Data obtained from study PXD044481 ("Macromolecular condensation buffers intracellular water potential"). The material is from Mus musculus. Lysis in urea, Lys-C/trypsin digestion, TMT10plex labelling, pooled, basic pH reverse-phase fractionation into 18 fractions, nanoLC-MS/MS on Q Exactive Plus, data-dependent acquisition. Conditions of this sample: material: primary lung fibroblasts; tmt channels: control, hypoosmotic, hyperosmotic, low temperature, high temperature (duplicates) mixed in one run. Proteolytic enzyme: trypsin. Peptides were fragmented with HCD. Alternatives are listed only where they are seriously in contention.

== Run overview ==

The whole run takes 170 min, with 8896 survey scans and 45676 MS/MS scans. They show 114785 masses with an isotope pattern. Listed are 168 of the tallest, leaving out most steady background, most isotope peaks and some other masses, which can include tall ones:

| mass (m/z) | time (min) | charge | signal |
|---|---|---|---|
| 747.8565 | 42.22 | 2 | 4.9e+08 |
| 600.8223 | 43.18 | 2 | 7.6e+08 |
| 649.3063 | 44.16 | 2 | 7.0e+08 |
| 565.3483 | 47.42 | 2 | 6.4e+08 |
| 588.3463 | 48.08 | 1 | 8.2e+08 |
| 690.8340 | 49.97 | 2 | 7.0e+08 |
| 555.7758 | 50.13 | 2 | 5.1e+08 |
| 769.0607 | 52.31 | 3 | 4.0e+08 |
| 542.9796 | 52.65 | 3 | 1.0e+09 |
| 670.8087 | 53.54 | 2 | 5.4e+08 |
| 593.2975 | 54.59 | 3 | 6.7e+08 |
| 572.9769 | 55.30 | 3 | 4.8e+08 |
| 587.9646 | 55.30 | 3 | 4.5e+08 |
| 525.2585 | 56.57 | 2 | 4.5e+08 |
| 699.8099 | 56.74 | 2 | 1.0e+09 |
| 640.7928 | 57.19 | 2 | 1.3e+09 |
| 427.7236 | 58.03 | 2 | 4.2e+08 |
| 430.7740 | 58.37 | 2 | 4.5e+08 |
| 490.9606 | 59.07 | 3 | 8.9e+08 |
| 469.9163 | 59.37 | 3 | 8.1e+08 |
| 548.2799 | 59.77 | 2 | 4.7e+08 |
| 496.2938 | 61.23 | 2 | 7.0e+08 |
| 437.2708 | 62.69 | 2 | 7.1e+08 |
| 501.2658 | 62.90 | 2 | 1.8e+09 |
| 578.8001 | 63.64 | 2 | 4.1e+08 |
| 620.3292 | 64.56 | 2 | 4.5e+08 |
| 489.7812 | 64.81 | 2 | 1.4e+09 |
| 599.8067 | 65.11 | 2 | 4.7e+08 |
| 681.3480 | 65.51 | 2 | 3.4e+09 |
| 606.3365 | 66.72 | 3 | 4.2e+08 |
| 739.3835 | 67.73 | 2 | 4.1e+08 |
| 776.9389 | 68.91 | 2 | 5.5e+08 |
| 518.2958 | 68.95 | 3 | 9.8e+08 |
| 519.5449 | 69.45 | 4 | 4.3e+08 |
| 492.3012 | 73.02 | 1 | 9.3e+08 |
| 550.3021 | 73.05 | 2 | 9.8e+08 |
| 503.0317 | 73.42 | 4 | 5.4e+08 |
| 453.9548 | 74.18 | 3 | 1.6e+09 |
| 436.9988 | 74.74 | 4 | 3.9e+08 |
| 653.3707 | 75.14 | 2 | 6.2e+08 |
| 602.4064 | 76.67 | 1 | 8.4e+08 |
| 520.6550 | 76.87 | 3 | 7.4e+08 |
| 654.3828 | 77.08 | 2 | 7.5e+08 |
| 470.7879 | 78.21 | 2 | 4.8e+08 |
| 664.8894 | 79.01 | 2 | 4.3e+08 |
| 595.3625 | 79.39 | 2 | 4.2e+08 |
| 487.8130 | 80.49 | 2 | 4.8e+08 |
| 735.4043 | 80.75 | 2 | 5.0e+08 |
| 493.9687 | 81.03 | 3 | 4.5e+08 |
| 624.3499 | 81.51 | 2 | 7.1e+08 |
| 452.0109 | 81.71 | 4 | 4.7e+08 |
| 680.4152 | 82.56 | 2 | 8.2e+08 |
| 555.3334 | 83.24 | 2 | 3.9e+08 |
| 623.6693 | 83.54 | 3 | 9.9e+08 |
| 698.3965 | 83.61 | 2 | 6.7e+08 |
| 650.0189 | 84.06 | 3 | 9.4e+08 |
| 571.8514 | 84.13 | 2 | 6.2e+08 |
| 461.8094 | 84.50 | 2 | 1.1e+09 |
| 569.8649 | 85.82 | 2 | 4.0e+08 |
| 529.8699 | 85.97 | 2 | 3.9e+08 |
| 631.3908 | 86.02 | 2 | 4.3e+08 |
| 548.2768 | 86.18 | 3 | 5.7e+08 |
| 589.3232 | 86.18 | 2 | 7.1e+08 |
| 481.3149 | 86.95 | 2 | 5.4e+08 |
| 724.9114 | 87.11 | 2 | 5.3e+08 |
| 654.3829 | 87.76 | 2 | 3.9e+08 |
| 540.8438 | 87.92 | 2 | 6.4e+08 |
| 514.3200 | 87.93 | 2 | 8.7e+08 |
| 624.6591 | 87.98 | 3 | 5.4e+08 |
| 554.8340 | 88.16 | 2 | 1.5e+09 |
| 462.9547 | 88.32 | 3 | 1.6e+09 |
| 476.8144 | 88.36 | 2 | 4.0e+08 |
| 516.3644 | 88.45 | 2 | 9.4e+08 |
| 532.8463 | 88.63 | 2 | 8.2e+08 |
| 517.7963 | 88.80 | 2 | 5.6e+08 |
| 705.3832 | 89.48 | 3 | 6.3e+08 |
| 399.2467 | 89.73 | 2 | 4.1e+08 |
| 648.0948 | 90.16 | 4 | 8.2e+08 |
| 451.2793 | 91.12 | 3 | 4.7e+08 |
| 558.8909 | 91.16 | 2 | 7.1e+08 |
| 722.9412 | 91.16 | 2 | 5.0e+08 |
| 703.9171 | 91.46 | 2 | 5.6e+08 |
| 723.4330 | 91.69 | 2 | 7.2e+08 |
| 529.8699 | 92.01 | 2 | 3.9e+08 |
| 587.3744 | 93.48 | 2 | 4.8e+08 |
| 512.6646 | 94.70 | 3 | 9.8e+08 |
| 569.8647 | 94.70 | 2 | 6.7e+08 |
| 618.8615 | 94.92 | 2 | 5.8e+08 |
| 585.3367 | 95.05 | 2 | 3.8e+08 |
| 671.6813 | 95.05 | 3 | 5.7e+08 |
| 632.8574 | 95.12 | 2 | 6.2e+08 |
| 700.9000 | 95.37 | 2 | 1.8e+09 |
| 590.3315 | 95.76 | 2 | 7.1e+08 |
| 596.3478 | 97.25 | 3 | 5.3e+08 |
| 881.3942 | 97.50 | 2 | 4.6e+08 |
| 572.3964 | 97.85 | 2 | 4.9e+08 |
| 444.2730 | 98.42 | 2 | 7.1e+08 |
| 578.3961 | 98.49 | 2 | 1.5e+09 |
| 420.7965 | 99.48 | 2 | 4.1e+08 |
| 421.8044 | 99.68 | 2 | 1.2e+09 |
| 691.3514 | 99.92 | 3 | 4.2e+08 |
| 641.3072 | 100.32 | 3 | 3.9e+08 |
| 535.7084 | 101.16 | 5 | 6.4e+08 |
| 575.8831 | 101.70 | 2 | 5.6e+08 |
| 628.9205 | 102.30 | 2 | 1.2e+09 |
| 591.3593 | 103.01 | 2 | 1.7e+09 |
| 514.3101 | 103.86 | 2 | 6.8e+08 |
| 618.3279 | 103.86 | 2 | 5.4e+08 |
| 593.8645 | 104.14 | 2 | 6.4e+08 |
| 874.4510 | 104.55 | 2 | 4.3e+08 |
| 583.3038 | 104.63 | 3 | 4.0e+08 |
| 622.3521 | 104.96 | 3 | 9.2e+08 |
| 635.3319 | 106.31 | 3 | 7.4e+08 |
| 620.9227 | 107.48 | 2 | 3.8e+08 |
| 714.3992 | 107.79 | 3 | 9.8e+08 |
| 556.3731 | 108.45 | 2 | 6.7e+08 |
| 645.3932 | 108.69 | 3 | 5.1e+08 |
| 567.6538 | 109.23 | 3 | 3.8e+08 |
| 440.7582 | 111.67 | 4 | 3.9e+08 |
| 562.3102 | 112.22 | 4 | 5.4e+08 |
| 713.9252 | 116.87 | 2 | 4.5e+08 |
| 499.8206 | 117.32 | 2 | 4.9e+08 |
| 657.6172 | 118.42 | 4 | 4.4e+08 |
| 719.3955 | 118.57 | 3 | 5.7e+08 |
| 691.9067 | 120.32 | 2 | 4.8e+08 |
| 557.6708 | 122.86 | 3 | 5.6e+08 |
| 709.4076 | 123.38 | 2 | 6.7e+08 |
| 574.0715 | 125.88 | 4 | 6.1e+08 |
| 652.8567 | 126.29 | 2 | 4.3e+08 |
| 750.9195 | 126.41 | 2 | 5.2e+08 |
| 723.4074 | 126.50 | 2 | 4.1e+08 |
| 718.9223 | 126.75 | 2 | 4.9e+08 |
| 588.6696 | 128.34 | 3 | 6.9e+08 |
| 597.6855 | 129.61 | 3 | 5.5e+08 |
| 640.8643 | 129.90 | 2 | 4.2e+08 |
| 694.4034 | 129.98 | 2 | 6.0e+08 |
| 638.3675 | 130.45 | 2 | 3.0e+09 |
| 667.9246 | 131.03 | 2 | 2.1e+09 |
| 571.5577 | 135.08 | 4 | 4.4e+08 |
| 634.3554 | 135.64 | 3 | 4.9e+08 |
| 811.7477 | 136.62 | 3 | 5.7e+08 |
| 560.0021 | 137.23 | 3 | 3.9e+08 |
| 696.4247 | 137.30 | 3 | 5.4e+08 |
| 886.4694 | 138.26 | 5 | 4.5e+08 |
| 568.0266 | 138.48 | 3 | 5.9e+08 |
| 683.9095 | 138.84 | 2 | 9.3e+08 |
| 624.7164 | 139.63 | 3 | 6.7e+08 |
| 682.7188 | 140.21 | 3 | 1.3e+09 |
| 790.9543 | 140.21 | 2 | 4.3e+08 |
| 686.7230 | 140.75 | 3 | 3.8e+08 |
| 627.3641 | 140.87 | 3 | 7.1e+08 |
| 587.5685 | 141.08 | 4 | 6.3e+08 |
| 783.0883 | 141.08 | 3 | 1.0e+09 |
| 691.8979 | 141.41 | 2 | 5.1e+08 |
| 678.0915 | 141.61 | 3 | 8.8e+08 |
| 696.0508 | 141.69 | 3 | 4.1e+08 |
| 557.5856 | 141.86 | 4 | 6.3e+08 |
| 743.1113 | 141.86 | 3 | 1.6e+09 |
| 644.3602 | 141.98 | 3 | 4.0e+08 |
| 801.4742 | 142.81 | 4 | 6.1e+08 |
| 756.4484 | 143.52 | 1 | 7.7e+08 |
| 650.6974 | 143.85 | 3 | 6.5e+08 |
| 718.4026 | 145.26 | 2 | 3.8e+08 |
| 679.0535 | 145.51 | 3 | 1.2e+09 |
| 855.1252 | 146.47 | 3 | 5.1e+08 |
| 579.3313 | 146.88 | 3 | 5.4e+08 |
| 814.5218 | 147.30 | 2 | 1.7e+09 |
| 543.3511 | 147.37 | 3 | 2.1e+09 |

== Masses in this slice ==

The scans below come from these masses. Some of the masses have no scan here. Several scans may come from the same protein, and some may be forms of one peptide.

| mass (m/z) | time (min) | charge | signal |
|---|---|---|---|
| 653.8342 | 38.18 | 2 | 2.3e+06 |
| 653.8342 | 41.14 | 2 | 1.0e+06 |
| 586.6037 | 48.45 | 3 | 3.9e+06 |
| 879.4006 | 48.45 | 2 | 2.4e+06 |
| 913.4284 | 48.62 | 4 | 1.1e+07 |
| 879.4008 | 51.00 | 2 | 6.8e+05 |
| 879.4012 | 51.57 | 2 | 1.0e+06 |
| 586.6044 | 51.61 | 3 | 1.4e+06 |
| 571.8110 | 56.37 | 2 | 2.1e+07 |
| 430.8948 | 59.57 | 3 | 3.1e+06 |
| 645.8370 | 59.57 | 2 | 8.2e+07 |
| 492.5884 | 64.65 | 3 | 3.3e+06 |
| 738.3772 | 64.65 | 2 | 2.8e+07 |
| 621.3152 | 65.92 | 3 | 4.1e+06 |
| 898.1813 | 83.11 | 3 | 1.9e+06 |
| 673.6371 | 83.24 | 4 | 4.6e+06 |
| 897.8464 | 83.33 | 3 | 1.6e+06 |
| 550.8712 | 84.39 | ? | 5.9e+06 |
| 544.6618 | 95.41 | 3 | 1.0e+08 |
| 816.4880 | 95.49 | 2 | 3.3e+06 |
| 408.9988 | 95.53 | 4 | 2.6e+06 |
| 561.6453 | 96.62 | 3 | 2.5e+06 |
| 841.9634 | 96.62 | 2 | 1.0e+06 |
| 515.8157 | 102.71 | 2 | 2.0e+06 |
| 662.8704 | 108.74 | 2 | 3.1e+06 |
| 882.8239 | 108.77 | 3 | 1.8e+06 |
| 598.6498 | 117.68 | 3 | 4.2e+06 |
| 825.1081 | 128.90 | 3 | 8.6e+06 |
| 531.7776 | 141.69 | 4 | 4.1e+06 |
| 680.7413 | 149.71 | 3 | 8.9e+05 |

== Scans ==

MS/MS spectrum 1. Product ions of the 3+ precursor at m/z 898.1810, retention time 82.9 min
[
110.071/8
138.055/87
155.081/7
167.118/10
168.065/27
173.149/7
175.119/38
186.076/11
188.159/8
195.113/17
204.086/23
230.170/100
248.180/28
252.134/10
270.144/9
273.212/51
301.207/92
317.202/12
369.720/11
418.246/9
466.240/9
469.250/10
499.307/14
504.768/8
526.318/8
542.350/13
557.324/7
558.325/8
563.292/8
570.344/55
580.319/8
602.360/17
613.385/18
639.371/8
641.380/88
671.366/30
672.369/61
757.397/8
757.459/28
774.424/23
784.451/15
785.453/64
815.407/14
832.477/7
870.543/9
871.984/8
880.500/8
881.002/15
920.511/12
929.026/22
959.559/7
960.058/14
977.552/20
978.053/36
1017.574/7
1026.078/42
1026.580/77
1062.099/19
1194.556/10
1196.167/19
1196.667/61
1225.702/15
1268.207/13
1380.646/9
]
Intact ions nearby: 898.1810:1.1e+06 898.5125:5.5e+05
Identified fragments: tag ion = 230.170; b_1 = 301.207; b_5 = 641.380; y_20++ isotope = 1026.580; y_24++ isotope = 1196.667; b_4 = 570.344; a_1 = 273.212; y_20++ = 1026.078; y_1 = 175.119; y_19++ isotope = 978.053; y_7 = 774.424; y_18++ = 929.026; y_19++ = 977.552; y_24++ = 1196.167; a_5 = 613.385; y_12 = 1225.702; y_17++ isotope = 881.002; b_3 = 499.307; b_18++ isotope = 960.058; a_4 = 542.350; y_18-NH3++ = 920.511; internal PTA-H2O = 252.134; internal PTA = 270.144; y_4-NH3 = 466.240; y_5 = 580.319; y_7-NH3 = 757.397; y_17-NH3++ = 871.984; y_5-NH3 = 563.292; y_17++ = 880.500; b_18++ = 959.559; y_20-NH3++ = 1017.574
Peptide: [TMT6plex]-APTAAPPPPPPSRPGVVVPPPPPNR with an M+1 precursor (confidence 0.90)
From: Actin nucleation-promoting factor WASL (Wasl, Q91YD9)

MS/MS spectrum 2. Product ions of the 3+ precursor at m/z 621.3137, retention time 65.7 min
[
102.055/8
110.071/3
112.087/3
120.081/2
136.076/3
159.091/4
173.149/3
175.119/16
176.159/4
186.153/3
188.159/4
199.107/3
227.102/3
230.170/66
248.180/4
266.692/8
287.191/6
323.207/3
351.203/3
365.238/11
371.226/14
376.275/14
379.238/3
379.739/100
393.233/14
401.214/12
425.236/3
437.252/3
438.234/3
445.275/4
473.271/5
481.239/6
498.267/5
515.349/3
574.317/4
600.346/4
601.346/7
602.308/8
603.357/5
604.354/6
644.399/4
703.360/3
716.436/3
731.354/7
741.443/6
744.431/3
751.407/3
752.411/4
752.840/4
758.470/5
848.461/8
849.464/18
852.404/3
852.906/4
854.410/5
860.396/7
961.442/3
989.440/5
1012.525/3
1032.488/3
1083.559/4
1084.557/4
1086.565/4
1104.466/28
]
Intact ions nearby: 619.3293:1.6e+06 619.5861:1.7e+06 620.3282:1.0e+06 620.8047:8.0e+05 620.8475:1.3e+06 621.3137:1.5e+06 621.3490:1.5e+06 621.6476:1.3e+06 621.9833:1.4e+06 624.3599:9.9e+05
Identified fragments: y_4++ = 379.739; tag ion = 230.170; b_7 = 1104.466; y_1 = 376.275; y_4-NH3++ = 371.226; b_3 = 602.308; y_2++ = 266.692; imm(E) = 102.055; b_5 = 860.396; b_4 = 731.354; y_4-NH3 = 741.443; b_1 = 287.191; b_6 = 989.440; y_4 = 758.470; b_2 = 473.271; a_2 = 445.275; imm(W) = 159.091; a_3 = 574.317; internal PE = 227.102; a_4 = 703.360; y_2-NH3 = 515.349; a_6 = 961.442; imm(R-NH3) = 112.087; y_5++ = 437.252; internal PE-CO = 199.107
Peptide: [TMT6plex]-GWEEEEDPERK[TMT6plex] (confidence 0.99)
From: U4/U6.U5 tri-snRNP-associated protein 1 (Sart1, Q9Z315)

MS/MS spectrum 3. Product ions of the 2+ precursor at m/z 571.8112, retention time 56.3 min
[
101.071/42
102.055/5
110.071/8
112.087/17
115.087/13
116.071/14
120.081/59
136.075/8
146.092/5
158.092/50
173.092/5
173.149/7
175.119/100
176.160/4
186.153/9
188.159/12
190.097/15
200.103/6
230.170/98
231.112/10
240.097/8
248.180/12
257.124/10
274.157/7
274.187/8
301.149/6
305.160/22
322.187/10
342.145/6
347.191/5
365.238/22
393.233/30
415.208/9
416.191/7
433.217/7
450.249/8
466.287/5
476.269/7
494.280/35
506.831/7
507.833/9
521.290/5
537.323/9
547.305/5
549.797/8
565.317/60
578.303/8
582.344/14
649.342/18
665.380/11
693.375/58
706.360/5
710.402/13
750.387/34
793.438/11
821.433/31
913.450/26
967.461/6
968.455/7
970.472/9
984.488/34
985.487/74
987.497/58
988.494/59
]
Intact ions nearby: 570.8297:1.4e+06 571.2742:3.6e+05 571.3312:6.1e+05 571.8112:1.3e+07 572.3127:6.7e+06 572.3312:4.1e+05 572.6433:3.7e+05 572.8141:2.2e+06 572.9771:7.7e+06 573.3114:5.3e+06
Identified fragments: y_1 = 175.119; tag ion = 230.170; b_3 = 565.317; imm(F) = 120.081; b_4 = 693.375; y_1-NH3 = 158.092; imm(Q) = 101.071; b_2 = 494.280; y_6 = 750.387; b_5 = 821.433; b_1 = 393.233; a_1 = 365.238; y_2-NH3 = 305.160; y_5 = 649.342; imm(R-NH3) = 112.087; a_4 = 665.380; a_5 = 793.438; internal QQ = 257.124; y_2 = 322.187; a_3 = 537.323; y_3 = 450.249; y_4 = 578.303; imm(Y) = 136.075; b_2-H2O = 476.269; y_3-NH3 = 433.217; internal AQ = 200.103; internal TAQ = 301.149; internal TA = 173.092; b_3-H2O = 547.305; a_2 = 466.287
Peptide: [TMT6plex]-YTAQQFR (confidence 0.99)
From: Mitochondrial import inner membrane translocase subunit Tim17-B (Timm17b, Q9Z0V7)

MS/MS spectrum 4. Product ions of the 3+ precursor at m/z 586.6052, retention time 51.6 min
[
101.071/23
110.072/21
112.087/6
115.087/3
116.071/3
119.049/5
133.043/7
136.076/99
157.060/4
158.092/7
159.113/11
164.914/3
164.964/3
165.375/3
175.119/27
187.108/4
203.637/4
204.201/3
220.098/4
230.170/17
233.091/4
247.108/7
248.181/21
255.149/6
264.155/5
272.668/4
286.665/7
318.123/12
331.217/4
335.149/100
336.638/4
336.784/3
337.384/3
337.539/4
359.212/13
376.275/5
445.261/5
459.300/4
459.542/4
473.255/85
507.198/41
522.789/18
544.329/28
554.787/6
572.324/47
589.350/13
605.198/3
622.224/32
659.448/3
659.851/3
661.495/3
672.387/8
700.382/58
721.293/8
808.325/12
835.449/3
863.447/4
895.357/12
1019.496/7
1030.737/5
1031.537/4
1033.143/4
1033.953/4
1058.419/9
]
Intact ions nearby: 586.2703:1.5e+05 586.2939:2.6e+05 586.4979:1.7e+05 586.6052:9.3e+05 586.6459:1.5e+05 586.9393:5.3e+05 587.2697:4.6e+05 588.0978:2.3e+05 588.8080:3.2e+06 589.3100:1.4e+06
Identified fragments: y_2 = 335.149; imm(Y) = 136.076; b_2 = 473.255; b_4 = 700.382; b_3 = 572.324; y_4 = 507.198; y_5 = 622.224; a_3 = 544.329; y_1 = 175.119; imm(Q) = 101.071; tag ion = 230.170; b_1 = 359.212; y_8 = 895.357; y_2-NH3 = 318.123; y_7 = 808.325; internal SV-CO = 159.113; y_9 = 1058.419; a_4 = 672.387; y_6 = 721.293; imm(C(cam)) = 133.043; y_1-NH3 = 158.092; b_7-H2O = 1019.496; imm(R-NH3) = 112.087; a_2 = 445.261; b_5 = 863.447; internal SV = 187.108; a_1 = 331.217; a_5 = 835.449; y_5-NH3 = 605.198
Peptide: [TMT6plex]-ENVQYSSVN[Deamidated]GDC[Carbamidomethyl]R (confidence 0.99)
From: Tumor-associated glycoprotein E4 (Pvr, Q60977)

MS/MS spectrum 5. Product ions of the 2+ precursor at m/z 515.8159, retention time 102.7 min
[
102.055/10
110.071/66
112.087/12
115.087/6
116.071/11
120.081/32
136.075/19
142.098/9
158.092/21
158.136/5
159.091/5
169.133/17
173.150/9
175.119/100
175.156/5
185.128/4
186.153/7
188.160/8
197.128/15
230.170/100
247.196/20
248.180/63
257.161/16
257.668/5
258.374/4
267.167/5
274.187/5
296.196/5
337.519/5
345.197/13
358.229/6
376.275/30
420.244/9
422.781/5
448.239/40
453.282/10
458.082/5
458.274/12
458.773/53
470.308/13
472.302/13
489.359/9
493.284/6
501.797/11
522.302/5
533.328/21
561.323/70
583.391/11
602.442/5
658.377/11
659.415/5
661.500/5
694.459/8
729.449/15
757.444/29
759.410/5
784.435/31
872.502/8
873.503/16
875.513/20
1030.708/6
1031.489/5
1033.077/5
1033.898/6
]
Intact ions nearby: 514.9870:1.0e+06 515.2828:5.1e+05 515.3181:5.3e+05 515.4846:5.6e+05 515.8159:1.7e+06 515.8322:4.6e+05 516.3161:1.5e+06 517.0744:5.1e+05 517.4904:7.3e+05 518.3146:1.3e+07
Identified fragments: y_1 = 175.119; tag ion = 230.170; b_3 = 561.323; b_2 = 448.239; b_5 = 757.444; a_3 = 533.328; y_1-NH3 = 158.092; y_2-NH3 = 257.161; a_5 = 729.449; y_4 = 470.308; imm(R-NH3) = 112.087; b_4 = 658.377; y_5 = 583.391; y_4-NH3 = 453.282; a_2 = 420.244; internal PVV = 296.196; y_2 = 274.187
Peptide: [TMT6plex]-MSLPVVR (confidence 0.95)
From: Octanoyl-[acyl-carrier-protein]:protein N-octanoyltransferase LIPT2, mitochondrial (Lipt2, Q9D009)

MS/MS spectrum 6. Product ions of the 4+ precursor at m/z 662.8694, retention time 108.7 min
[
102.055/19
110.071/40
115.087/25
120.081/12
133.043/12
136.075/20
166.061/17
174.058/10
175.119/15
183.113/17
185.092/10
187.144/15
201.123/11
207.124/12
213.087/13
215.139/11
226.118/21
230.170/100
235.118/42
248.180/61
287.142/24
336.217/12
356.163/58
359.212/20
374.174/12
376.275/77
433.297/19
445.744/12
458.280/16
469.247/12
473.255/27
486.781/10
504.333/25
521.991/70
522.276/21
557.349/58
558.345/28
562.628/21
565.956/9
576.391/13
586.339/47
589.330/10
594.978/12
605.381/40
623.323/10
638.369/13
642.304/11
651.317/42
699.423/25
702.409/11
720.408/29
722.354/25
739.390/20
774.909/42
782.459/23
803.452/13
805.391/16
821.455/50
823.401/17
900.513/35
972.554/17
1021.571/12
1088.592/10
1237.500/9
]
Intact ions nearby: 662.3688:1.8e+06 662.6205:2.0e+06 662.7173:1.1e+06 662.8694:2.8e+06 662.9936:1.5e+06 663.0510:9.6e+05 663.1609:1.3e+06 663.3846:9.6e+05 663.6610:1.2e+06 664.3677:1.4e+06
Identified fragments: tag ion = 230.170; y_1 = 376.275; b_4 = 586.339; a_4 = 558.345; b_3 = 473.255; b_5 = 699.423; imm(Y) = 136.075; imm(E) = 102.055; y_7 = 972.554; y_3 = 576.391; y_7++ = 486.781
Peptide: [TMT6plex]-GEGILPDGGEYK[TMT6plex]PPSDSLK[TMT6plex] with an M+2 precursor (confidence 0.80)
From: Epsilon-sarcoglycan (Sgce, O70258), if the peptide is right

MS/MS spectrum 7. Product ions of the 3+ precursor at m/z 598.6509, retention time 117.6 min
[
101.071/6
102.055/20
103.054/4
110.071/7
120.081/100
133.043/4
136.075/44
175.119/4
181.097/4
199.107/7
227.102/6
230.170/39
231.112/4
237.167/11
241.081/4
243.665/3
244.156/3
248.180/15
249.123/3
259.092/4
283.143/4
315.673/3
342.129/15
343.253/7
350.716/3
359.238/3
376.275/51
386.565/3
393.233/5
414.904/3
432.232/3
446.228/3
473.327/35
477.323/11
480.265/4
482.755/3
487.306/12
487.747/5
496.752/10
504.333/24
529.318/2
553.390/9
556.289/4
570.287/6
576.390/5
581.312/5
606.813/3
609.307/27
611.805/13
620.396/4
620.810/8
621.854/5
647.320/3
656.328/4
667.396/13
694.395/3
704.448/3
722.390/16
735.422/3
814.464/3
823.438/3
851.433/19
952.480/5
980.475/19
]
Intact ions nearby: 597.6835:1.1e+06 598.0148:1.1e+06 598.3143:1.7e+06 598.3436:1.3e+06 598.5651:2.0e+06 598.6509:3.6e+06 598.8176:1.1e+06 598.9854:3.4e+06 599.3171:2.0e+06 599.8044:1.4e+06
Identified fragments: imm(F) = 120.081; y_1 = 376.275; imm(Y) = 136.075; tag ion = 230.170; b_3 = 609.307; y_2 = 504.333; imm(E) = 102.055; b_5 = 851.433; b_6 = 980.475; b_4 = 722.390; y_3 = 667.396; y_2-NH3 = 487.306; imm(Q) = 101.071; a_3 = 581.312; b_1 = 393.233; a_6 = 952.480; b_2 = 480.265; internal EE-H2O = 241.081; internal EE = 259.092; y_2-NH3++ = 244.156; y_4 = 814.464; a_5 = 823.438; a_4 = 694.395
Peptide: [TMT6plex]-YSEIEEFYQK[TMT6plex] (confidence 0.99)
From: HCLS1-binding protein 3 (Hs1bp3, Q3TC93)

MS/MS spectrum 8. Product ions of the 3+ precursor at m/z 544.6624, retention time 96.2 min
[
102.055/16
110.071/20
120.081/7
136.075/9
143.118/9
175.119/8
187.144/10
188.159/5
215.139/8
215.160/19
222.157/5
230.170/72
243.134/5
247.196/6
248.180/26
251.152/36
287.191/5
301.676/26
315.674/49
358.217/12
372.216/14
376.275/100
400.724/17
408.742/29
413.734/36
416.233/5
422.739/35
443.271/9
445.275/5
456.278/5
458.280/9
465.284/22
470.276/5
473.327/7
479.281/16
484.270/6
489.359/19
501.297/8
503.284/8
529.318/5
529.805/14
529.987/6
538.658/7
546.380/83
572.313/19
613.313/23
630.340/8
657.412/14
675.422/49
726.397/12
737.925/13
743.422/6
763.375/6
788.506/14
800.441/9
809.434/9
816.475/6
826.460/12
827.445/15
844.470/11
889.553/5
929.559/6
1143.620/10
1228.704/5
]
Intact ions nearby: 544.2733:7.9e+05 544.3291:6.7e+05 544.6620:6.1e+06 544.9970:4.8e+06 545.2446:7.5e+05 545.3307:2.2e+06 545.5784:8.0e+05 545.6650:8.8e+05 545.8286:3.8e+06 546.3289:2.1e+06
Identified fragments: y_1 = 376.275; y_3 = 546.380; tag ion = 230.170; b_3++ = 315.674; y_4 = 675.422; b_2++ = 251.152; b_5-H2O++ = 413.734; b_5++ = 422.739; b_3-NH3 = 613.313; b_8++ = 572.313; y_2 = 489.359; imm(E) = 102.055; b_6++ = 479.281; b_5-NH3 = 827.445; y_4-H2O = 657.412; y_5 = 788.506; b_4++ = 372.216; b_4-NH3 = 726.397; b_5-H2O = 826.460; b_5 = 844.470; b_8 = 1143.620; internal LT-CO = 187.144; b_2 = 501.297; internal LT = 215.139; b_3 = 630.340; p-H2O+++ = 538.658; a_5 = 816.475; b_4 = 743.422; b_2-NH3 = 484.270; y_6 = 889.553; b_6-H2O++ = 470.276; y_9-H2O = 1228.704; internal EL = 243.134
Peptide: [TMT6plex]-RDELTLEGIK[TMT6plex] (confidence 0.99)
From: Eukaryotic initiation factor 4A-III (Eif4a3, Q91VC3)

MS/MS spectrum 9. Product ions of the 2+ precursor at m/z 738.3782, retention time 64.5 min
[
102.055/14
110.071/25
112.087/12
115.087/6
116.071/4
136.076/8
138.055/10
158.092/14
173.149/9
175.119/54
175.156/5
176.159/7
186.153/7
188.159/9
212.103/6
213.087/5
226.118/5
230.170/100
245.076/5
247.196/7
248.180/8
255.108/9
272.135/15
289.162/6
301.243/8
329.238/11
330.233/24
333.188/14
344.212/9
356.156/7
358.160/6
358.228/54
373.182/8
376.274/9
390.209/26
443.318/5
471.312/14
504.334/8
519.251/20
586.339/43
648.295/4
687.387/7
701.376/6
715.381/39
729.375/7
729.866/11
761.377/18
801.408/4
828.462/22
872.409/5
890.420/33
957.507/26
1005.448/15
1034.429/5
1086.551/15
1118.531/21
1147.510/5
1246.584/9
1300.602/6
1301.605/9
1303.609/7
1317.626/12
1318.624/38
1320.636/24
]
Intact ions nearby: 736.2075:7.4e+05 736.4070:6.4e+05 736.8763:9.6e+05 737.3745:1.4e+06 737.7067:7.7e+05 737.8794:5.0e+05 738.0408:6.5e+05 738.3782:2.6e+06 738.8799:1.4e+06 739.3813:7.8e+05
Identified fragments: tag ion = 230.170; y_1 = 175.119; b_1 = 358.228; b_3 = 586.339; b_4 = 715.381; y_7 = 890.420; y_3 = 390.209; b_6 = 957.507; a_1 = 330.233; b_5 = 828.462; y_9 = 1118.531; y_4 = 519.251; y_6 = 761.377; y_8 = 1005.448; b_7 = 1086.551; y_2-NH3 = 272.135; b_2 = 471.312; imm(E) = 102.055; y_1-NH3 = 158.092; imm(R-NH3) = 112.087; p-NH3++ = 729.866; y_3-NH3 = 373.182; p-H2O++ = 729.375; a_4 = 687.387; y_2 = 289.162; internal IDE = 358.160; y_7-H2O = 872.409; a_2 = 443.318; internal DE = 245.076; y_5 = 648.295
Peptide: [TMT6plex]-QIDELEETNR (confidence 0.99)
From: Filamin A-interacting protein 1-like (Filip1l, Q6P6L0)

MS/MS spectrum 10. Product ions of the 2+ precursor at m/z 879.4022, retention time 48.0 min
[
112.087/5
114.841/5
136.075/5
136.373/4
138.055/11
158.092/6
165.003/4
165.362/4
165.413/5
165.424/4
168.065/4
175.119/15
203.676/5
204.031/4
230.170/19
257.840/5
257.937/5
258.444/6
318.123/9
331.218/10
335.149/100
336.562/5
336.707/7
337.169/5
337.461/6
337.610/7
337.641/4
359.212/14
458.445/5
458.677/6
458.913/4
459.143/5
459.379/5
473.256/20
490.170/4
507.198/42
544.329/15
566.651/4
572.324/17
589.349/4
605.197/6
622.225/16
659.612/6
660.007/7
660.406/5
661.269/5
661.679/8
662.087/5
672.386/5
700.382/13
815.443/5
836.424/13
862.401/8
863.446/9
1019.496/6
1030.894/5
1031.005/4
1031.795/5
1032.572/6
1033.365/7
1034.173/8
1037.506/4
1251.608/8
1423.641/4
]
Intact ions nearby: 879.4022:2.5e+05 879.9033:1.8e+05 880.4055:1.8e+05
Same neutral mass as scan 4, at another charge, but 4 min earlier. Shared peaks include that scan's b_2, b_3, b_4, b_5, y_1, y_2, y_4 and y_5.
Identified fragments: y_2 = 335.149; y_4 = 507.198; b_2 = 473.256; tag ion = 230.170; b_3 = 572.324; y_5 = 622.225; y_1 = 175.119; a_3 = 544.329; b_1 = 359.212; b_4 = 700.382; a_1 = 331.218; b_5 = 863.446; y_2-NH3 = 318.123; b_9 = 1251.608; b_7-H2O = 1019.496; y_5-NH3 = 605.197; y_1-NH3 = 158.092; imm(R-NH3) = 112.087; a_4 = 672.386; imm(Y) = 136.075; b_7 = 1037.506; b_11 = 1423.641; y_4-NH3 = 490.170
Peptide: [TMT6plex]-ENVQYSSVN[Deamidated]GDC[Carbamidomethyl]R (confidence 0.99)
From: Tumor-associated glycoprotein E4 (Pvr, Q60977)

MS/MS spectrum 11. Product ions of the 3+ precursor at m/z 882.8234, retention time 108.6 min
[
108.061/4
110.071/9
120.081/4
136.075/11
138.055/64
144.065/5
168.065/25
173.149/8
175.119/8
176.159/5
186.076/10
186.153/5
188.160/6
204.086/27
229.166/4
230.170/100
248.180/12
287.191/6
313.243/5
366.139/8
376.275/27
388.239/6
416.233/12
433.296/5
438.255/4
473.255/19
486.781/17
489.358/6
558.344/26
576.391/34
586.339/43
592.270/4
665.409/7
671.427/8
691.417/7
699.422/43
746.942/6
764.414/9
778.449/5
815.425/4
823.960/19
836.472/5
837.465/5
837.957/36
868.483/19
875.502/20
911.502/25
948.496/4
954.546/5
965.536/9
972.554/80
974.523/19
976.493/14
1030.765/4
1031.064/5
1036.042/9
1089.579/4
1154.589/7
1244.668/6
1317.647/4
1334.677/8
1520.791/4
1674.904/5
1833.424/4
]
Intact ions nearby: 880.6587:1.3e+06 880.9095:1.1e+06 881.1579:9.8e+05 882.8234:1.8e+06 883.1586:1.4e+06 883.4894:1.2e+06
Identified fragments: tag ion = 230.170; y_7 = 972.554; b_5 = 699.422; b_4 = 586.339; b_12++ = 837.957; y_3 = 576.391; y_1 = 376.275; a_4 = 558.344; b_7 = 911.502; y_6 = 875.502; b_3 = 473.255; y_12++ = 868.483; y_14++ = 974.523; y_7++ = 486.781; b_2 = 416.233; imm(Y) = 136.075; b_16++ = 1036.042; a_5 = 671.427; b_10 = 1154.589; y_8++ = 665.409; y_4 = 691.417; a_2 = 388.239; y_9++ = 746.942; y_2 = 489.358; b_1 = 287.191; y_5 = 778.449; y_7-H2O = 954.546; b_12 = 1674.904; y_15++ = 1031.064; b_11 = 1317.647; y_6++ = 438.255
Peptide: [TMT6plex]-GEGILPDGGEYK[TMT6plex]PPSDSLK[TMT6plex] (confidence 0.99)
From: Epsilon-sarcoglycan (Sgce, O70258)

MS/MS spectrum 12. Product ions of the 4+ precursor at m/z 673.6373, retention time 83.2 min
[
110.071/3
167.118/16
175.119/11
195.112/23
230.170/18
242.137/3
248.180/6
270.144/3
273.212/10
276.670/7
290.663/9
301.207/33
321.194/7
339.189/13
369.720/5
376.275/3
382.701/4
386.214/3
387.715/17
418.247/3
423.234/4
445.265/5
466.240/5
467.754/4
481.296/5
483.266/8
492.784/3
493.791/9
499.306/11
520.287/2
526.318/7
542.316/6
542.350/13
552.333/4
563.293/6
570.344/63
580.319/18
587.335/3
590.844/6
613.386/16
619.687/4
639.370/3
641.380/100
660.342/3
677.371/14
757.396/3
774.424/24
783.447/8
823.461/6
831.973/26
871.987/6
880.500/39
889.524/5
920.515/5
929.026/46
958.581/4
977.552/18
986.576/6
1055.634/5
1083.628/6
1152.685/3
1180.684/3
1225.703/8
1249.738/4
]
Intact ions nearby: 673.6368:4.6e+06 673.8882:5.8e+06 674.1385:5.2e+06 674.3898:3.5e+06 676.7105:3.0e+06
Identified fragments: b_5 = 641.380; b_4 = 570.344; y_18++ = 929.026; y_17++ = 880.500; b_1 = 301.207; y_16++ = 831.973; y_7 = 774.424; internal PP = 195.112; y_19++ = 977.552; y_5 = 580.319; tag ion = 230.170; y_7++ = 387.715; internal PP-CO = 167.118; a_5 = 613.386; y_6 = 677.371; y_6++ = 339.189; a_4 = 542.350; b_3 = 499.306; y_1 = 175.119; a_1 = 273.212; y_5++ = 290.663; y_4 = 483.266; y_12 = 1225.703; y_15++ = 783.447; y_16-NH3++ = 823.461; y_5-NH3 = 563.293; y_17-NH3++ = 871.987; y_18-NH3++ = 920.515; b_3-H2O = 481.296; y_4-NH3 = 466.240; b_4-H2O = 552.333; y_18+++ = 619.687; y_17+++ = 587.335; y_7-NH3 = 757.396; y_3 = 386.214; y_6-NH3 = 660.342; internal PTA = 270.144; y_4++ = 242.137
Peptide: [TMT6plex]-APTAAPPPPPPSRPGVVVPPPPPNR (confidence 0.99)
From: Actin nucleation-promoting factor WASL (Wasl, Q91YD9)

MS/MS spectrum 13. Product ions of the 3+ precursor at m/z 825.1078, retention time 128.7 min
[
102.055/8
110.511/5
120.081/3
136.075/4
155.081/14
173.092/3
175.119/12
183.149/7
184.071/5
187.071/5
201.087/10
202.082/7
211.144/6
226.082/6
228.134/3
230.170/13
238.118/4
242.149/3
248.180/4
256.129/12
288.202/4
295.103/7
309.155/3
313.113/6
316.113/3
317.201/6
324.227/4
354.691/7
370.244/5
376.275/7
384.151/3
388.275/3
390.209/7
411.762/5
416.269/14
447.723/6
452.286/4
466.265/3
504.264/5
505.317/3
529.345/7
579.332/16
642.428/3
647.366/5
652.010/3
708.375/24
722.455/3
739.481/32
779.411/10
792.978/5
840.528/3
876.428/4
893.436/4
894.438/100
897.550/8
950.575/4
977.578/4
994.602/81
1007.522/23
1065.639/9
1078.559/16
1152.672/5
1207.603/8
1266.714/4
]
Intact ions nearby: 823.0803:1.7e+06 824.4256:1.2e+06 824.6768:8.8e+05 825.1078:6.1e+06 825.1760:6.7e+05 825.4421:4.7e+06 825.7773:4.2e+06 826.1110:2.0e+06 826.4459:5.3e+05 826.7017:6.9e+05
Identified fragments: b_6 = 894.438; y_9 = 994.602; y_6 = 739.481; b_4 = 708.375; b_7 = 1007.522; b_8 = 1078.559; b_3 = 579.332; b_2 = 416.269; internal PG = 155.081; tag ion = 230.170; internal SAP = 256.129; y_1 = 175.119; internal EA = 201.087; b_5 = 779.411; y_10 = 1065.639; y_8 = 897.550; imm(E) = 102.055; b_9 = 1207.603; y_4 = 529.345; internal PI-CO = 183.149; internal NS = 202.082; internal PI = 211.144; b_1 = 317.201; internal AD = 187.071; y_11 = 1152.672; y_7-H2O++ = 411.762; y_6++ = 370.244; internal NS-H2O = 184.071; imm(Y) = 136.075; y_2 = 288.202; y_12 = 1266.714; internal PILQ = 452.286; y_9-NH3 = 977.578; b_6-H2O = 876.428; internal SAP-H2O = 238.118; internal PIL = 324.227; y_5 = 642.428; internal EA-CO = 173.092; y_7 = 840.528; internal PGTPI = 466.265; internal EAD = 316.113; a_2 = 388.275; internal LQ = 242.149; y_6-NH3 = 722.455
Peptide: [TMT6plex]-SVYEADLAENSAPGTPILQLR (confidence 0.99)
From: Protocadherin 7 (Pcdh7, A0A0A6YY83)

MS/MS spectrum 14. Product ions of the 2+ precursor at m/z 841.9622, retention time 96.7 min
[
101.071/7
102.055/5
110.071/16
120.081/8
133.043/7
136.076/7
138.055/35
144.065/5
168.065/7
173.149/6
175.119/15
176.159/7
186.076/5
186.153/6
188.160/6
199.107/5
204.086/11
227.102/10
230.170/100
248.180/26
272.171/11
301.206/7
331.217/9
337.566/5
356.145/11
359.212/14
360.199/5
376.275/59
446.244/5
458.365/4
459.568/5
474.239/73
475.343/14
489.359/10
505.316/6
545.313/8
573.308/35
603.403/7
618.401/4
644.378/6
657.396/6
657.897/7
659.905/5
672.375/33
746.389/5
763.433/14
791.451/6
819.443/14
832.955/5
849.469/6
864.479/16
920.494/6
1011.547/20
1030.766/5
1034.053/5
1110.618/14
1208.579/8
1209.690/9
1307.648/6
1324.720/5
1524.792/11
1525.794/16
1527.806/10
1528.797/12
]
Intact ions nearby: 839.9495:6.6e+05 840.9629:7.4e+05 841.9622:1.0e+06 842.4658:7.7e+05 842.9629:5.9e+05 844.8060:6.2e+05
Identified fragments: tag ion = 230.170; b_2 = 474.239; y_1 = 376.275; b_3 = 573.308; b_4 = 672.375; y_6 = 1011.547; y_5 = 864.479; b_1 = 359.212; y_2 = 475.343; b_5 = 819.443; y_4 = 763.433; y_7 = 1110.618; a_1 = 331.217; y_8 = 1209.690; a_3 = 545.313; imm(F) = 120.081; b_8 = 1208.579; y_3 = 603.403; imm(Q) = 101.071; imm(C(cam)) = 133.043; b_6 = 920.494; b_9 = 1307.648; a_4 = 644.378; a_5 = 791.451; y_9 = 1324.720; a_2 = 446.244; p-H2O++ = 832.955; imm(E) = 102.055
Peptide: [TMT6plex]-EDVVFTC[Carbamidomethyl]QVK[TMT6plex] (confidence 0.99)
From: Tyrosine-protein phosphatase non-receptor type substrate 1 (Sirpa, P97797)

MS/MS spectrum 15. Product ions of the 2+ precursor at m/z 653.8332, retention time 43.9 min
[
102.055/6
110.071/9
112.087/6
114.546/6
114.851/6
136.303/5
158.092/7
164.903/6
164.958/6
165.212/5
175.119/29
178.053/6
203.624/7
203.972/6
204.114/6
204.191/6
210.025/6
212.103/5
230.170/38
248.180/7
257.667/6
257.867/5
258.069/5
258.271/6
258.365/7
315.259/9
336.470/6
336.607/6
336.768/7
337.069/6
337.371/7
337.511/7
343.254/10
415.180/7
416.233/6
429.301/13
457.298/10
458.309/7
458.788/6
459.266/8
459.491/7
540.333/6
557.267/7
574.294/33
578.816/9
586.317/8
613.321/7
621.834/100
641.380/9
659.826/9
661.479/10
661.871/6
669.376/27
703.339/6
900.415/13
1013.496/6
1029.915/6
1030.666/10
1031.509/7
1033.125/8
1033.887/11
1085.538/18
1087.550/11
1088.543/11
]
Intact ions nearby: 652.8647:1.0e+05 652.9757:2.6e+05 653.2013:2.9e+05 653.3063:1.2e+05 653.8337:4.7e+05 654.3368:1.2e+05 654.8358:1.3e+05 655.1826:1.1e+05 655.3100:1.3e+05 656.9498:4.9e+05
Identified fragments: p-CH4SO++ = 621.834; tag ion = 230.170; y_5 = 574.294; y_1 = 175.119; b_4-CH4SO = 669.376; a_2 = 429.301; y_8-CH4SO = 900.415; b_2 = 457.298; b_1 = 343.254; a_1 = 315.259; b_3-H2O = 586.317; y_5-NH3 = 557.267; b_7 = 1031.509; y_1-NH3 = 158.092; b_3-CH4SO = 540.333; imm(E) = 102.055; y_6 = 703.339; imm(R-NH3) = 112.087; b_7-H2O = 1013.496
Peptide: [TMT6plex]-LNM[Oxidation]EPNSTR (confidence 0.99)
From: Tumor-associated glycoprotein E4 (Pvr, Q60977)

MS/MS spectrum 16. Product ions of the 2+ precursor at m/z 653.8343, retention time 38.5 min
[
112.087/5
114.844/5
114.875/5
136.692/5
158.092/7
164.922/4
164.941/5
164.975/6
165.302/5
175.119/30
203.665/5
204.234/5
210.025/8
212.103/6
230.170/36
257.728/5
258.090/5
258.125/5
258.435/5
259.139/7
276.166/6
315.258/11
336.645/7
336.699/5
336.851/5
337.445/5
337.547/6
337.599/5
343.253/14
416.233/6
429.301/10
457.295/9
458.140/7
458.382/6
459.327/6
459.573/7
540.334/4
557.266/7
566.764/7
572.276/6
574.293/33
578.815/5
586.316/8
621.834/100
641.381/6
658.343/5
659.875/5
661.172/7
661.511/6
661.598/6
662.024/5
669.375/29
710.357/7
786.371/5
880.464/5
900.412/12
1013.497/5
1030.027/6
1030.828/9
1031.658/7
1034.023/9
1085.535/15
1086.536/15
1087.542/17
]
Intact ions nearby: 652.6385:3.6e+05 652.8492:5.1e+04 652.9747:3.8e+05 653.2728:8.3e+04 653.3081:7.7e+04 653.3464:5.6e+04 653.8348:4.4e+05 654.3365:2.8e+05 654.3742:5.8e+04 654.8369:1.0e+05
Same precursor as scan 15, but 5 min earlier. Shared peaks include that scan's b_1, b_2, y_1 and y_5.
Identified fragments: p-CH4SO++ = 621.834; tag ion = 230.170; y_5 = 574.293; y_1 = 175.119; b_4-CH4SO = 669.375; b_1 = 343.253; y_8-CH4SO = 900.412; a_1 = 315.258; a_2 = 429.301; b_2 = 457.295; b_3-H2O = 586.316; y_1-NH3 = 158.092; y_5-NH3 = 557.266; y_2-NH3 = 259.139; y_2 = 276.166; b_7-H2O = 1013.497; y_7-CH4SO = 786.371; imm(R-NH3) = 112.087; b_3-CH4SO = 540.334
Peptide: [TMT6plex]-LNM[Oxidation]EPNSTR (confidence 0.99)
From: Tumor-associated glycoprotein E4 (Pvr, Q60977)

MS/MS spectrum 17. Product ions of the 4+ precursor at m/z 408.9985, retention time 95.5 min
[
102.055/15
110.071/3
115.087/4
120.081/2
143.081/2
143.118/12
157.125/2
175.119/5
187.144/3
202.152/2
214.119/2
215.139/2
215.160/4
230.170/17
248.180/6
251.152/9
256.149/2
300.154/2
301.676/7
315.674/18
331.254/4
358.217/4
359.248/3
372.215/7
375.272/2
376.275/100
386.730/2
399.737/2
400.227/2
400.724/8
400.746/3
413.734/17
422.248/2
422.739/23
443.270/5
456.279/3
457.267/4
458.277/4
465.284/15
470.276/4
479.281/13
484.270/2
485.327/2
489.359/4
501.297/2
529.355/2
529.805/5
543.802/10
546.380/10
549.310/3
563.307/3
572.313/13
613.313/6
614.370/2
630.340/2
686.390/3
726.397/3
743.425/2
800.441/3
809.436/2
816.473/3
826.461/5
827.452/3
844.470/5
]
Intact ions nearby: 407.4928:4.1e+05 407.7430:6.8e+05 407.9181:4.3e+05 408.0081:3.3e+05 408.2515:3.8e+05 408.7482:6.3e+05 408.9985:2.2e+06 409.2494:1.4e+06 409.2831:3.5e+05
Identified fragments: y_1 = 376.275; b_5++ = 422.739; b_3++ = 315.674; tag ion = 230.170; b_5-H2O++ = 413.734; imm(E) = 102.055; b_6++ = 479.281; b_8++ = 572.313; b_7++ = 543.802; y_3 = 546.380; b_2++ = 251.152; b_4++ = 372.215; b_3-NH3 = 613.313; b_5 = 844.470; b_5-H2O = 826.461; internal ELTL = 457.267; b_6-H2O++ = 470.276; y_2 = 489.359; b_5-NH3 = 827.452; b_8-H2O++ = 563.307; b_4-NH3 = 726.397; a_5 = 816.473; internal LT-CO = 187.144; y_1-NH3 = 359.248; b_2-NH3 = 484.270; internal LT = 215.139; b_3 = 630.340; b_2 = 501.297; b_4 = 743.425; y_3-NH3 = 529.355; internal LEG = 300.154
Peptide: [TMT6plex]-RDELTLEGIK[TMT6plex] with an M+1 precursor (confidence 0.99)
From: Eukaryotic initiation factor 4A-III (Eif4a3, Q91VC3)

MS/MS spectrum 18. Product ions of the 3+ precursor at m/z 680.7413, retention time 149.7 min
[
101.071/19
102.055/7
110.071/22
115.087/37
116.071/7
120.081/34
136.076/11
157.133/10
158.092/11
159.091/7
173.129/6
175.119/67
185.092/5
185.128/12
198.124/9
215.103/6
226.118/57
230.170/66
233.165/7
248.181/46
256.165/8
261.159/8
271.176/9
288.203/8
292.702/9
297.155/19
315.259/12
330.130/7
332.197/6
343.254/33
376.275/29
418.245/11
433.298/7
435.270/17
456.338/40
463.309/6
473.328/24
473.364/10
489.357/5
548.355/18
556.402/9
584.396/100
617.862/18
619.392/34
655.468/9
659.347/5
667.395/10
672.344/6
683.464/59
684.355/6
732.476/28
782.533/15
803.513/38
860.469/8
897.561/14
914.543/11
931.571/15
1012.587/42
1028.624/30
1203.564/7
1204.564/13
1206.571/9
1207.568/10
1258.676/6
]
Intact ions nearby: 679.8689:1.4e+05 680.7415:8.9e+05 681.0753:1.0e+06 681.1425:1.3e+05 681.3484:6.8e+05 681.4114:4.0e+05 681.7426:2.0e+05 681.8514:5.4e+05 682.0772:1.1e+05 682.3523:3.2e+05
Identified fragments: b_3 = 584.396; y_1 = 175.119; tag ion = 230.170; b_4 = 683.464; internal PQ = 226.118; b_7 = 1012.587; b_2 = 456.338; y_7 = 803.513; y_5 = 619.392; imm(F) = 120.081; b_1 = 343.254; y_9 = 1028.624; y_6 = 732.476; internal PQA = 297.155; imm(Q) = 101.071; y_4 = 548.355; y_3 = 435.270; b_5 = 782.533; y_8 = 931.571; b_6 = 897.561; a_1 = 315.259; internal AL = 185.128; y_3-NH3 = 418.245; y_1-NH3 = 158.092; y_8-NH3 = 914.543; internal AL-CO = 157.133; internal PQ-CO = 198.124; a_3 = 556.402; a_4 = 655.468; y_2-NH3 = 271.176; internal IF = 261.159; y_2 = 288.203; internal ALA = 256.165; internal IF-CO = 233.165; internal VDD = 330.130; internal AIF = 332.197; y_11 = 1258.676; internal VD = 215.103
Peptide: [TMT6plex]-LLQVVDDPQALAIFLR (confidence 0.99)
From: Glutamate-rich WD repeat-containing protein 1 (Grwd1, Q810D6)

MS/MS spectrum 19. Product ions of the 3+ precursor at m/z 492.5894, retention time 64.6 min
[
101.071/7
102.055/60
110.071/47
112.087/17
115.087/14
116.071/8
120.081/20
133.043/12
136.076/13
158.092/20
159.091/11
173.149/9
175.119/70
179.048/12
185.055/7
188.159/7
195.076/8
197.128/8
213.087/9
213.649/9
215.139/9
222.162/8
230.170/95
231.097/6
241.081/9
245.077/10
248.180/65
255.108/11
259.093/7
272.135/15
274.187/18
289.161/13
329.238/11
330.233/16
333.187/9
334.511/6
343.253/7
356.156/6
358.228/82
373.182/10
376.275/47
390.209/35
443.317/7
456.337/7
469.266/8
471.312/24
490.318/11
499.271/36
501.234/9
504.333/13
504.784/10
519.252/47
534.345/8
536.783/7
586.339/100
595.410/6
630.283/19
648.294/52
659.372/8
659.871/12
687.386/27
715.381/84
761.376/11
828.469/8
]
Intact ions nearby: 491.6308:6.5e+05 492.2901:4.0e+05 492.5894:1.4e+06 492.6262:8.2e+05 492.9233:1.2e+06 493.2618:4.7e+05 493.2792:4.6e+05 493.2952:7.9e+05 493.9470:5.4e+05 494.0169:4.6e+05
The same neutral mass as scan 9, at another charge and at about the same time. Shared peaks include scan 9's b_4, b_5, y_1, y_2, y_3, y_4, y_5 and y_6.
Identified fragments: b_3 = 586.339; tag ion = 230.170; b_4 = 715.381; b_1 = 358.228; y_1 = 175.119; imm(E) = 102.055; y_5 = 648.294; y_4 = 519.252; y_3 = 390.209; a_4 = 687.386; b_2 = 471.312; y_1-NH3 = 158.092; y_5-H2O = 630.283; imm(R-NH3) = 112.087; a_1 = 330.233; y_2-NH3 = 272.135; y_2 = 289.161; y_6 = 761.376; internal DE = 245.077; y_3-NH3 = 373.182; internal EE-H2O = 241.081; internal ET-H2O = 213.087; b_5 = 828.469; internal EE = 259.093; imm(Q) = 101.071; a_2 = 443.317; internal ET = 231.097
Peptide: [TMT6plex]-QIDELEETNR (confidence 0.99)
From: Filamin A-interacting protein 1-like (Filip1l, Q6P6L0)

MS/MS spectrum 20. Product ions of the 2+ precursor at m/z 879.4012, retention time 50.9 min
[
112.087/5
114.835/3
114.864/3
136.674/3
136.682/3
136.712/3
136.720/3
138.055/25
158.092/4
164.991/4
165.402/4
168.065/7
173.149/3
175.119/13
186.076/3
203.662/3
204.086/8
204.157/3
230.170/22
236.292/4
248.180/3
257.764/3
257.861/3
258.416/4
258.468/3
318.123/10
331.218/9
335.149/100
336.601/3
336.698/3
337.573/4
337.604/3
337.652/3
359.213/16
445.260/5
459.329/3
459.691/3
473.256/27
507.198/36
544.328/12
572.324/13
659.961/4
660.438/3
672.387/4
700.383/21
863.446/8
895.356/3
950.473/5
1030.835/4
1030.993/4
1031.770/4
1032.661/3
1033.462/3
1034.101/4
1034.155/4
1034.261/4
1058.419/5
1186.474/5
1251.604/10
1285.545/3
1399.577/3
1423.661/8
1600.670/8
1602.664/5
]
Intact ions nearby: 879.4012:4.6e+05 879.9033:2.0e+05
Same precursor as scan 10, but 3 min later. Recurring here: scan 10's b_3, b_4, b_5, b_9, b_11, y_1, y_2 and y_4.
Identified fragments: y_2 = 335.149; y_4 = 507.198; b_2 = 473.256; tag ion = 230.170; b_4 = 700.383; b_1 = 359.213; b_3 = 572.324; y_1 = 175.119; a_3 = 544.328; b_9 = 1251.604; y_2-NH3 = 318.123; a_1 = 331.218; b_11 = 1423.661; b_5 = 863.446; a_2 = 445.260; b_6 = 950.473; y_9 = 1058.419; y_10 = 1186.474; imm(R-NH3) = 112.087; y_1-NH3 = 158.092; a_4 = 672.387; y_11 = 1285.545; y_8 = 895.356; y_12 = 1399.577
Peptide: [TMT6plex]-ENVQYSSVN[Deamidated]GDC[Carbamidomethyl]R (confidence 0.99)
From: Tumor-associated glycoprotein E4 (Pvr, Q60977)

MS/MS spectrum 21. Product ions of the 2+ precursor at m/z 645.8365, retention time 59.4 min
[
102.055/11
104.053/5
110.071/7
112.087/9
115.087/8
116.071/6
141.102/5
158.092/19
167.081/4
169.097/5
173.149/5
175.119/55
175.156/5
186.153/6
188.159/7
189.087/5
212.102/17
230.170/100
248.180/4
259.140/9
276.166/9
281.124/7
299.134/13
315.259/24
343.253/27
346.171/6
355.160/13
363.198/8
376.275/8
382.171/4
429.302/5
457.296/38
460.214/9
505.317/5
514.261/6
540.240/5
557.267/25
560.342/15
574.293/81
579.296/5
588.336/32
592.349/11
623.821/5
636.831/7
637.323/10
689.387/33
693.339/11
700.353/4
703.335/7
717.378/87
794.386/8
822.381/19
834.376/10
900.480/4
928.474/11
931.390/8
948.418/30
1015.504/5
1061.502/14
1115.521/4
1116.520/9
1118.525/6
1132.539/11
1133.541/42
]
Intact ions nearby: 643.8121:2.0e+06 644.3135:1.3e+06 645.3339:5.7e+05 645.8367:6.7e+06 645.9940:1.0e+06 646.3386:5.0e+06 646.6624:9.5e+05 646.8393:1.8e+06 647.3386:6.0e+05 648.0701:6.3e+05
Relative to scan 15, the neutral mass is about 15.99 Da lighter. Recurring here: that scan's b_1, b_2, y_1, y_5 and y_6. Shifted by that mass: scan 15's b_7 to 1015.504.
Identified fragments: tag ion = 230.170; b_4 = 717.378; y_5 = 574.293; y_1 = 175.119; b_2 = 457.296; a_4 = 689.387; b_3 = 588.336; y_8 = 948.418; b_1 = 343.253; y_5-NH3 = 557.267; a_1 = 315.259; y_1-NH3 = 158.092; internal PN = 212.102; a_3 = 560.342; internal PNS = 299.134; imm(E) = 102.055; b_6 = 928.474; y_7 = 834.376; p-NH3++ = 637.323; y_2-NH3 = 259.140; y_2 = 276.166; imm(R-NH3) = 112.087; y_4-NH3 = 460.214; y_8-NH3 = 931.390; y_3 = 363.198; internal PNS-H2O = 281.124; y_6 = 703.335; p-H2O++ = 636.831; y_3-NH3 = 346.171; internal ST = 189.087; a_2 = 429.302; imm(M) = 104.053; b_7 = 1015.504; a_6 = 900.480; b_4-NH3 = 700.353
Peptide: [TMT6plex]-LNMEPNSTR (confidence 0.99)
From: Tumor-associated glycoprotein E4 (Pvr, Q60977)

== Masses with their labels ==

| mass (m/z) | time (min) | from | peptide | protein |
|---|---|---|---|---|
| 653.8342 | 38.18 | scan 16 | [TMT6plex]-LNM[Oxidation]EPNSTR | Pvr |
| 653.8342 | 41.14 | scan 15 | [TMT6plex]-LNM[Oxidation]EPNSTR | Pvr |
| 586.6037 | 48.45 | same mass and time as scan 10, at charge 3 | [TMT6plex]-ENVQYSSVN[Deamidated]GDC[Carbamidomethyl]R | Pvr |
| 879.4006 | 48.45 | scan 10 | [TMT6plex]-ENVQYSSVN[Deamidated]GDC[Carbamidomethyl]R | Pvr |
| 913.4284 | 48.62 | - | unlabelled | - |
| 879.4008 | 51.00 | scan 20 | [TMT6plex]-ENVQYSSVN[Deamidated]GDC[Carbamidomethyl]R | Pvr |
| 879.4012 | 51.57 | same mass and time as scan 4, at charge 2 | [TMT6plex]-ENVQYSSVN[Deamidated]GDC[Carbamidomethyl]R | Pvr |
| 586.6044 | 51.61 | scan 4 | [TMT6plex]-ENVQYSSVN[Deamidated]GDC[Carbamidomethyl]R | Pvr |
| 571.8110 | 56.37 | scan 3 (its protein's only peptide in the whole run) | [TMT6plex]-YTAQQFR | Timm17b (rests on one peptide) |
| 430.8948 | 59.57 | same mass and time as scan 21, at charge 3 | [TMT6plex]-LNMEPNSTR | Pvr |
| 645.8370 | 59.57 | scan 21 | [TMT6plex]-LNMEPNSTR | Pvr |
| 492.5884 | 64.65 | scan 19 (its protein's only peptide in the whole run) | [TMT6plex]-QIDELEETNR | Filip1l (rests on one peptide) |
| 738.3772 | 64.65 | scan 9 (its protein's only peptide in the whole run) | [TMT6plex]-QIDELEETNR | Filip1l (rests on one peptide) |
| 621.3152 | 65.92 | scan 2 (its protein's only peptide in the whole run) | [TMT6plex]-GWEEEEDPERK[TMT6plex] | Sart1 (rests on one peptide) |
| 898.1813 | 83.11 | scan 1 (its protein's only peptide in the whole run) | [TMT6plex]-APTAAPPPPPPSRPGVVVPPPPPNR with an M+1 precursor | Wasl (rests on one peptide) |
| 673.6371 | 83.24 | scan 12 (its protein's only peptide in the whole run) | [TMT6plex]-APTAAPPPPPPSRPGVVVPPPPPNR | Wasl (rests on one peptide) |
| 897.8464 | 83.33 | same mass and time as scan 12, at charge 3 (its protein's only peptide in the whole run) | [TMT6plex]-APTAAPPPPPPSRPGVVVPPPPPNR | Wasl (rests on one peptide) |
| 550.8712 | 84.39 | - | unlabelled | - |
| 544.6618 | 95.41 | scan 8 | [TMT6plex]-RDELTLEGIK[TMT6plex] | Eif4a3 |
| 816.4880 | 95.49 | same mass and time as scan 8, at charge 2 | [TMT6plex]-RDELTLEGIK[TMT6plex] | Eif4a3 |
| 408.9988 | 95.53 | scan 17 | [TMT6plex]-RDELTLEGIK[TMT6plex] with an M+1 precursor | Eif4a3 |
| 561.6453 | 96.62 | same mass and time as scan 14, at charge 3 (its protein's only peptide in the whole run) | [TMT6plex]-EDVVFTC[Carbamidomethyl]QVK[TMT6plex] | Sirpa (rests on one peptide) |
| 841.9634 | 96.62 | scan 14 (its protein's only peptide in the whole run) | [TMT6plex]-EDVVFTC[Carbamidomethyl]QVK[TMT6plex] | Sirpa (rests on one peptide) |
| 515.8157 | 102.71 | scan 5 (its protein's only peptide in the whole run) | [TMT6plex]-MSLPVVR | Lipt2 (rests on one peptide) |
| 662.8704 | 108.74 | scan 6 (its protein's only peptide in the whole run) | [TMT6plex]-GEGILPDGGEYK[TMT6plex]PPSDSLK[TMT6plex] with an M+2 precursor (uncertain) | Sgce, if the peptide is right (rests on one peptide) |
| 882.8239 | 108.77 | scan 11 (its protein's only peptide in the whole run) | [TMT6plex]-GEGILPDGGEYK[TMT6plex]PPSDSLK[TMT6plex] | Sgce (rests on one peptide) |
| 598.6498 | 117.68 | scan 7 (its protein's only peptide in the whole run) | [TMT6plex]-YSEIEEFYQK[TMT6plex] | Hs1bp3 (rests on one peptide) |
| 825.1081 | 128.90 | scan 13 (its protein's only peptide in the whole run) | [TMT6plex]-SVYEADLAENSAPGTPILQLR | Pcdh7 (rests on one peptide) |
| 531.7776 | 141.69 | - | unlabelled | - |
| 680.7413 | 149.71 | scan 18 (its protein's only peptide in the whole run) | [TMT6plex]-LLQVVDDPQALAIFLR | Grwd1 (rests on one peptide) |

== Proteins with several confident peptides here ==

- Scans 4, 10, 15, 16, 20 and 21: 2 peptides of Tumor-associated glycoprotein E4 (Pvr, Q60977). These scans cover residues 394-415 of its 415 residues.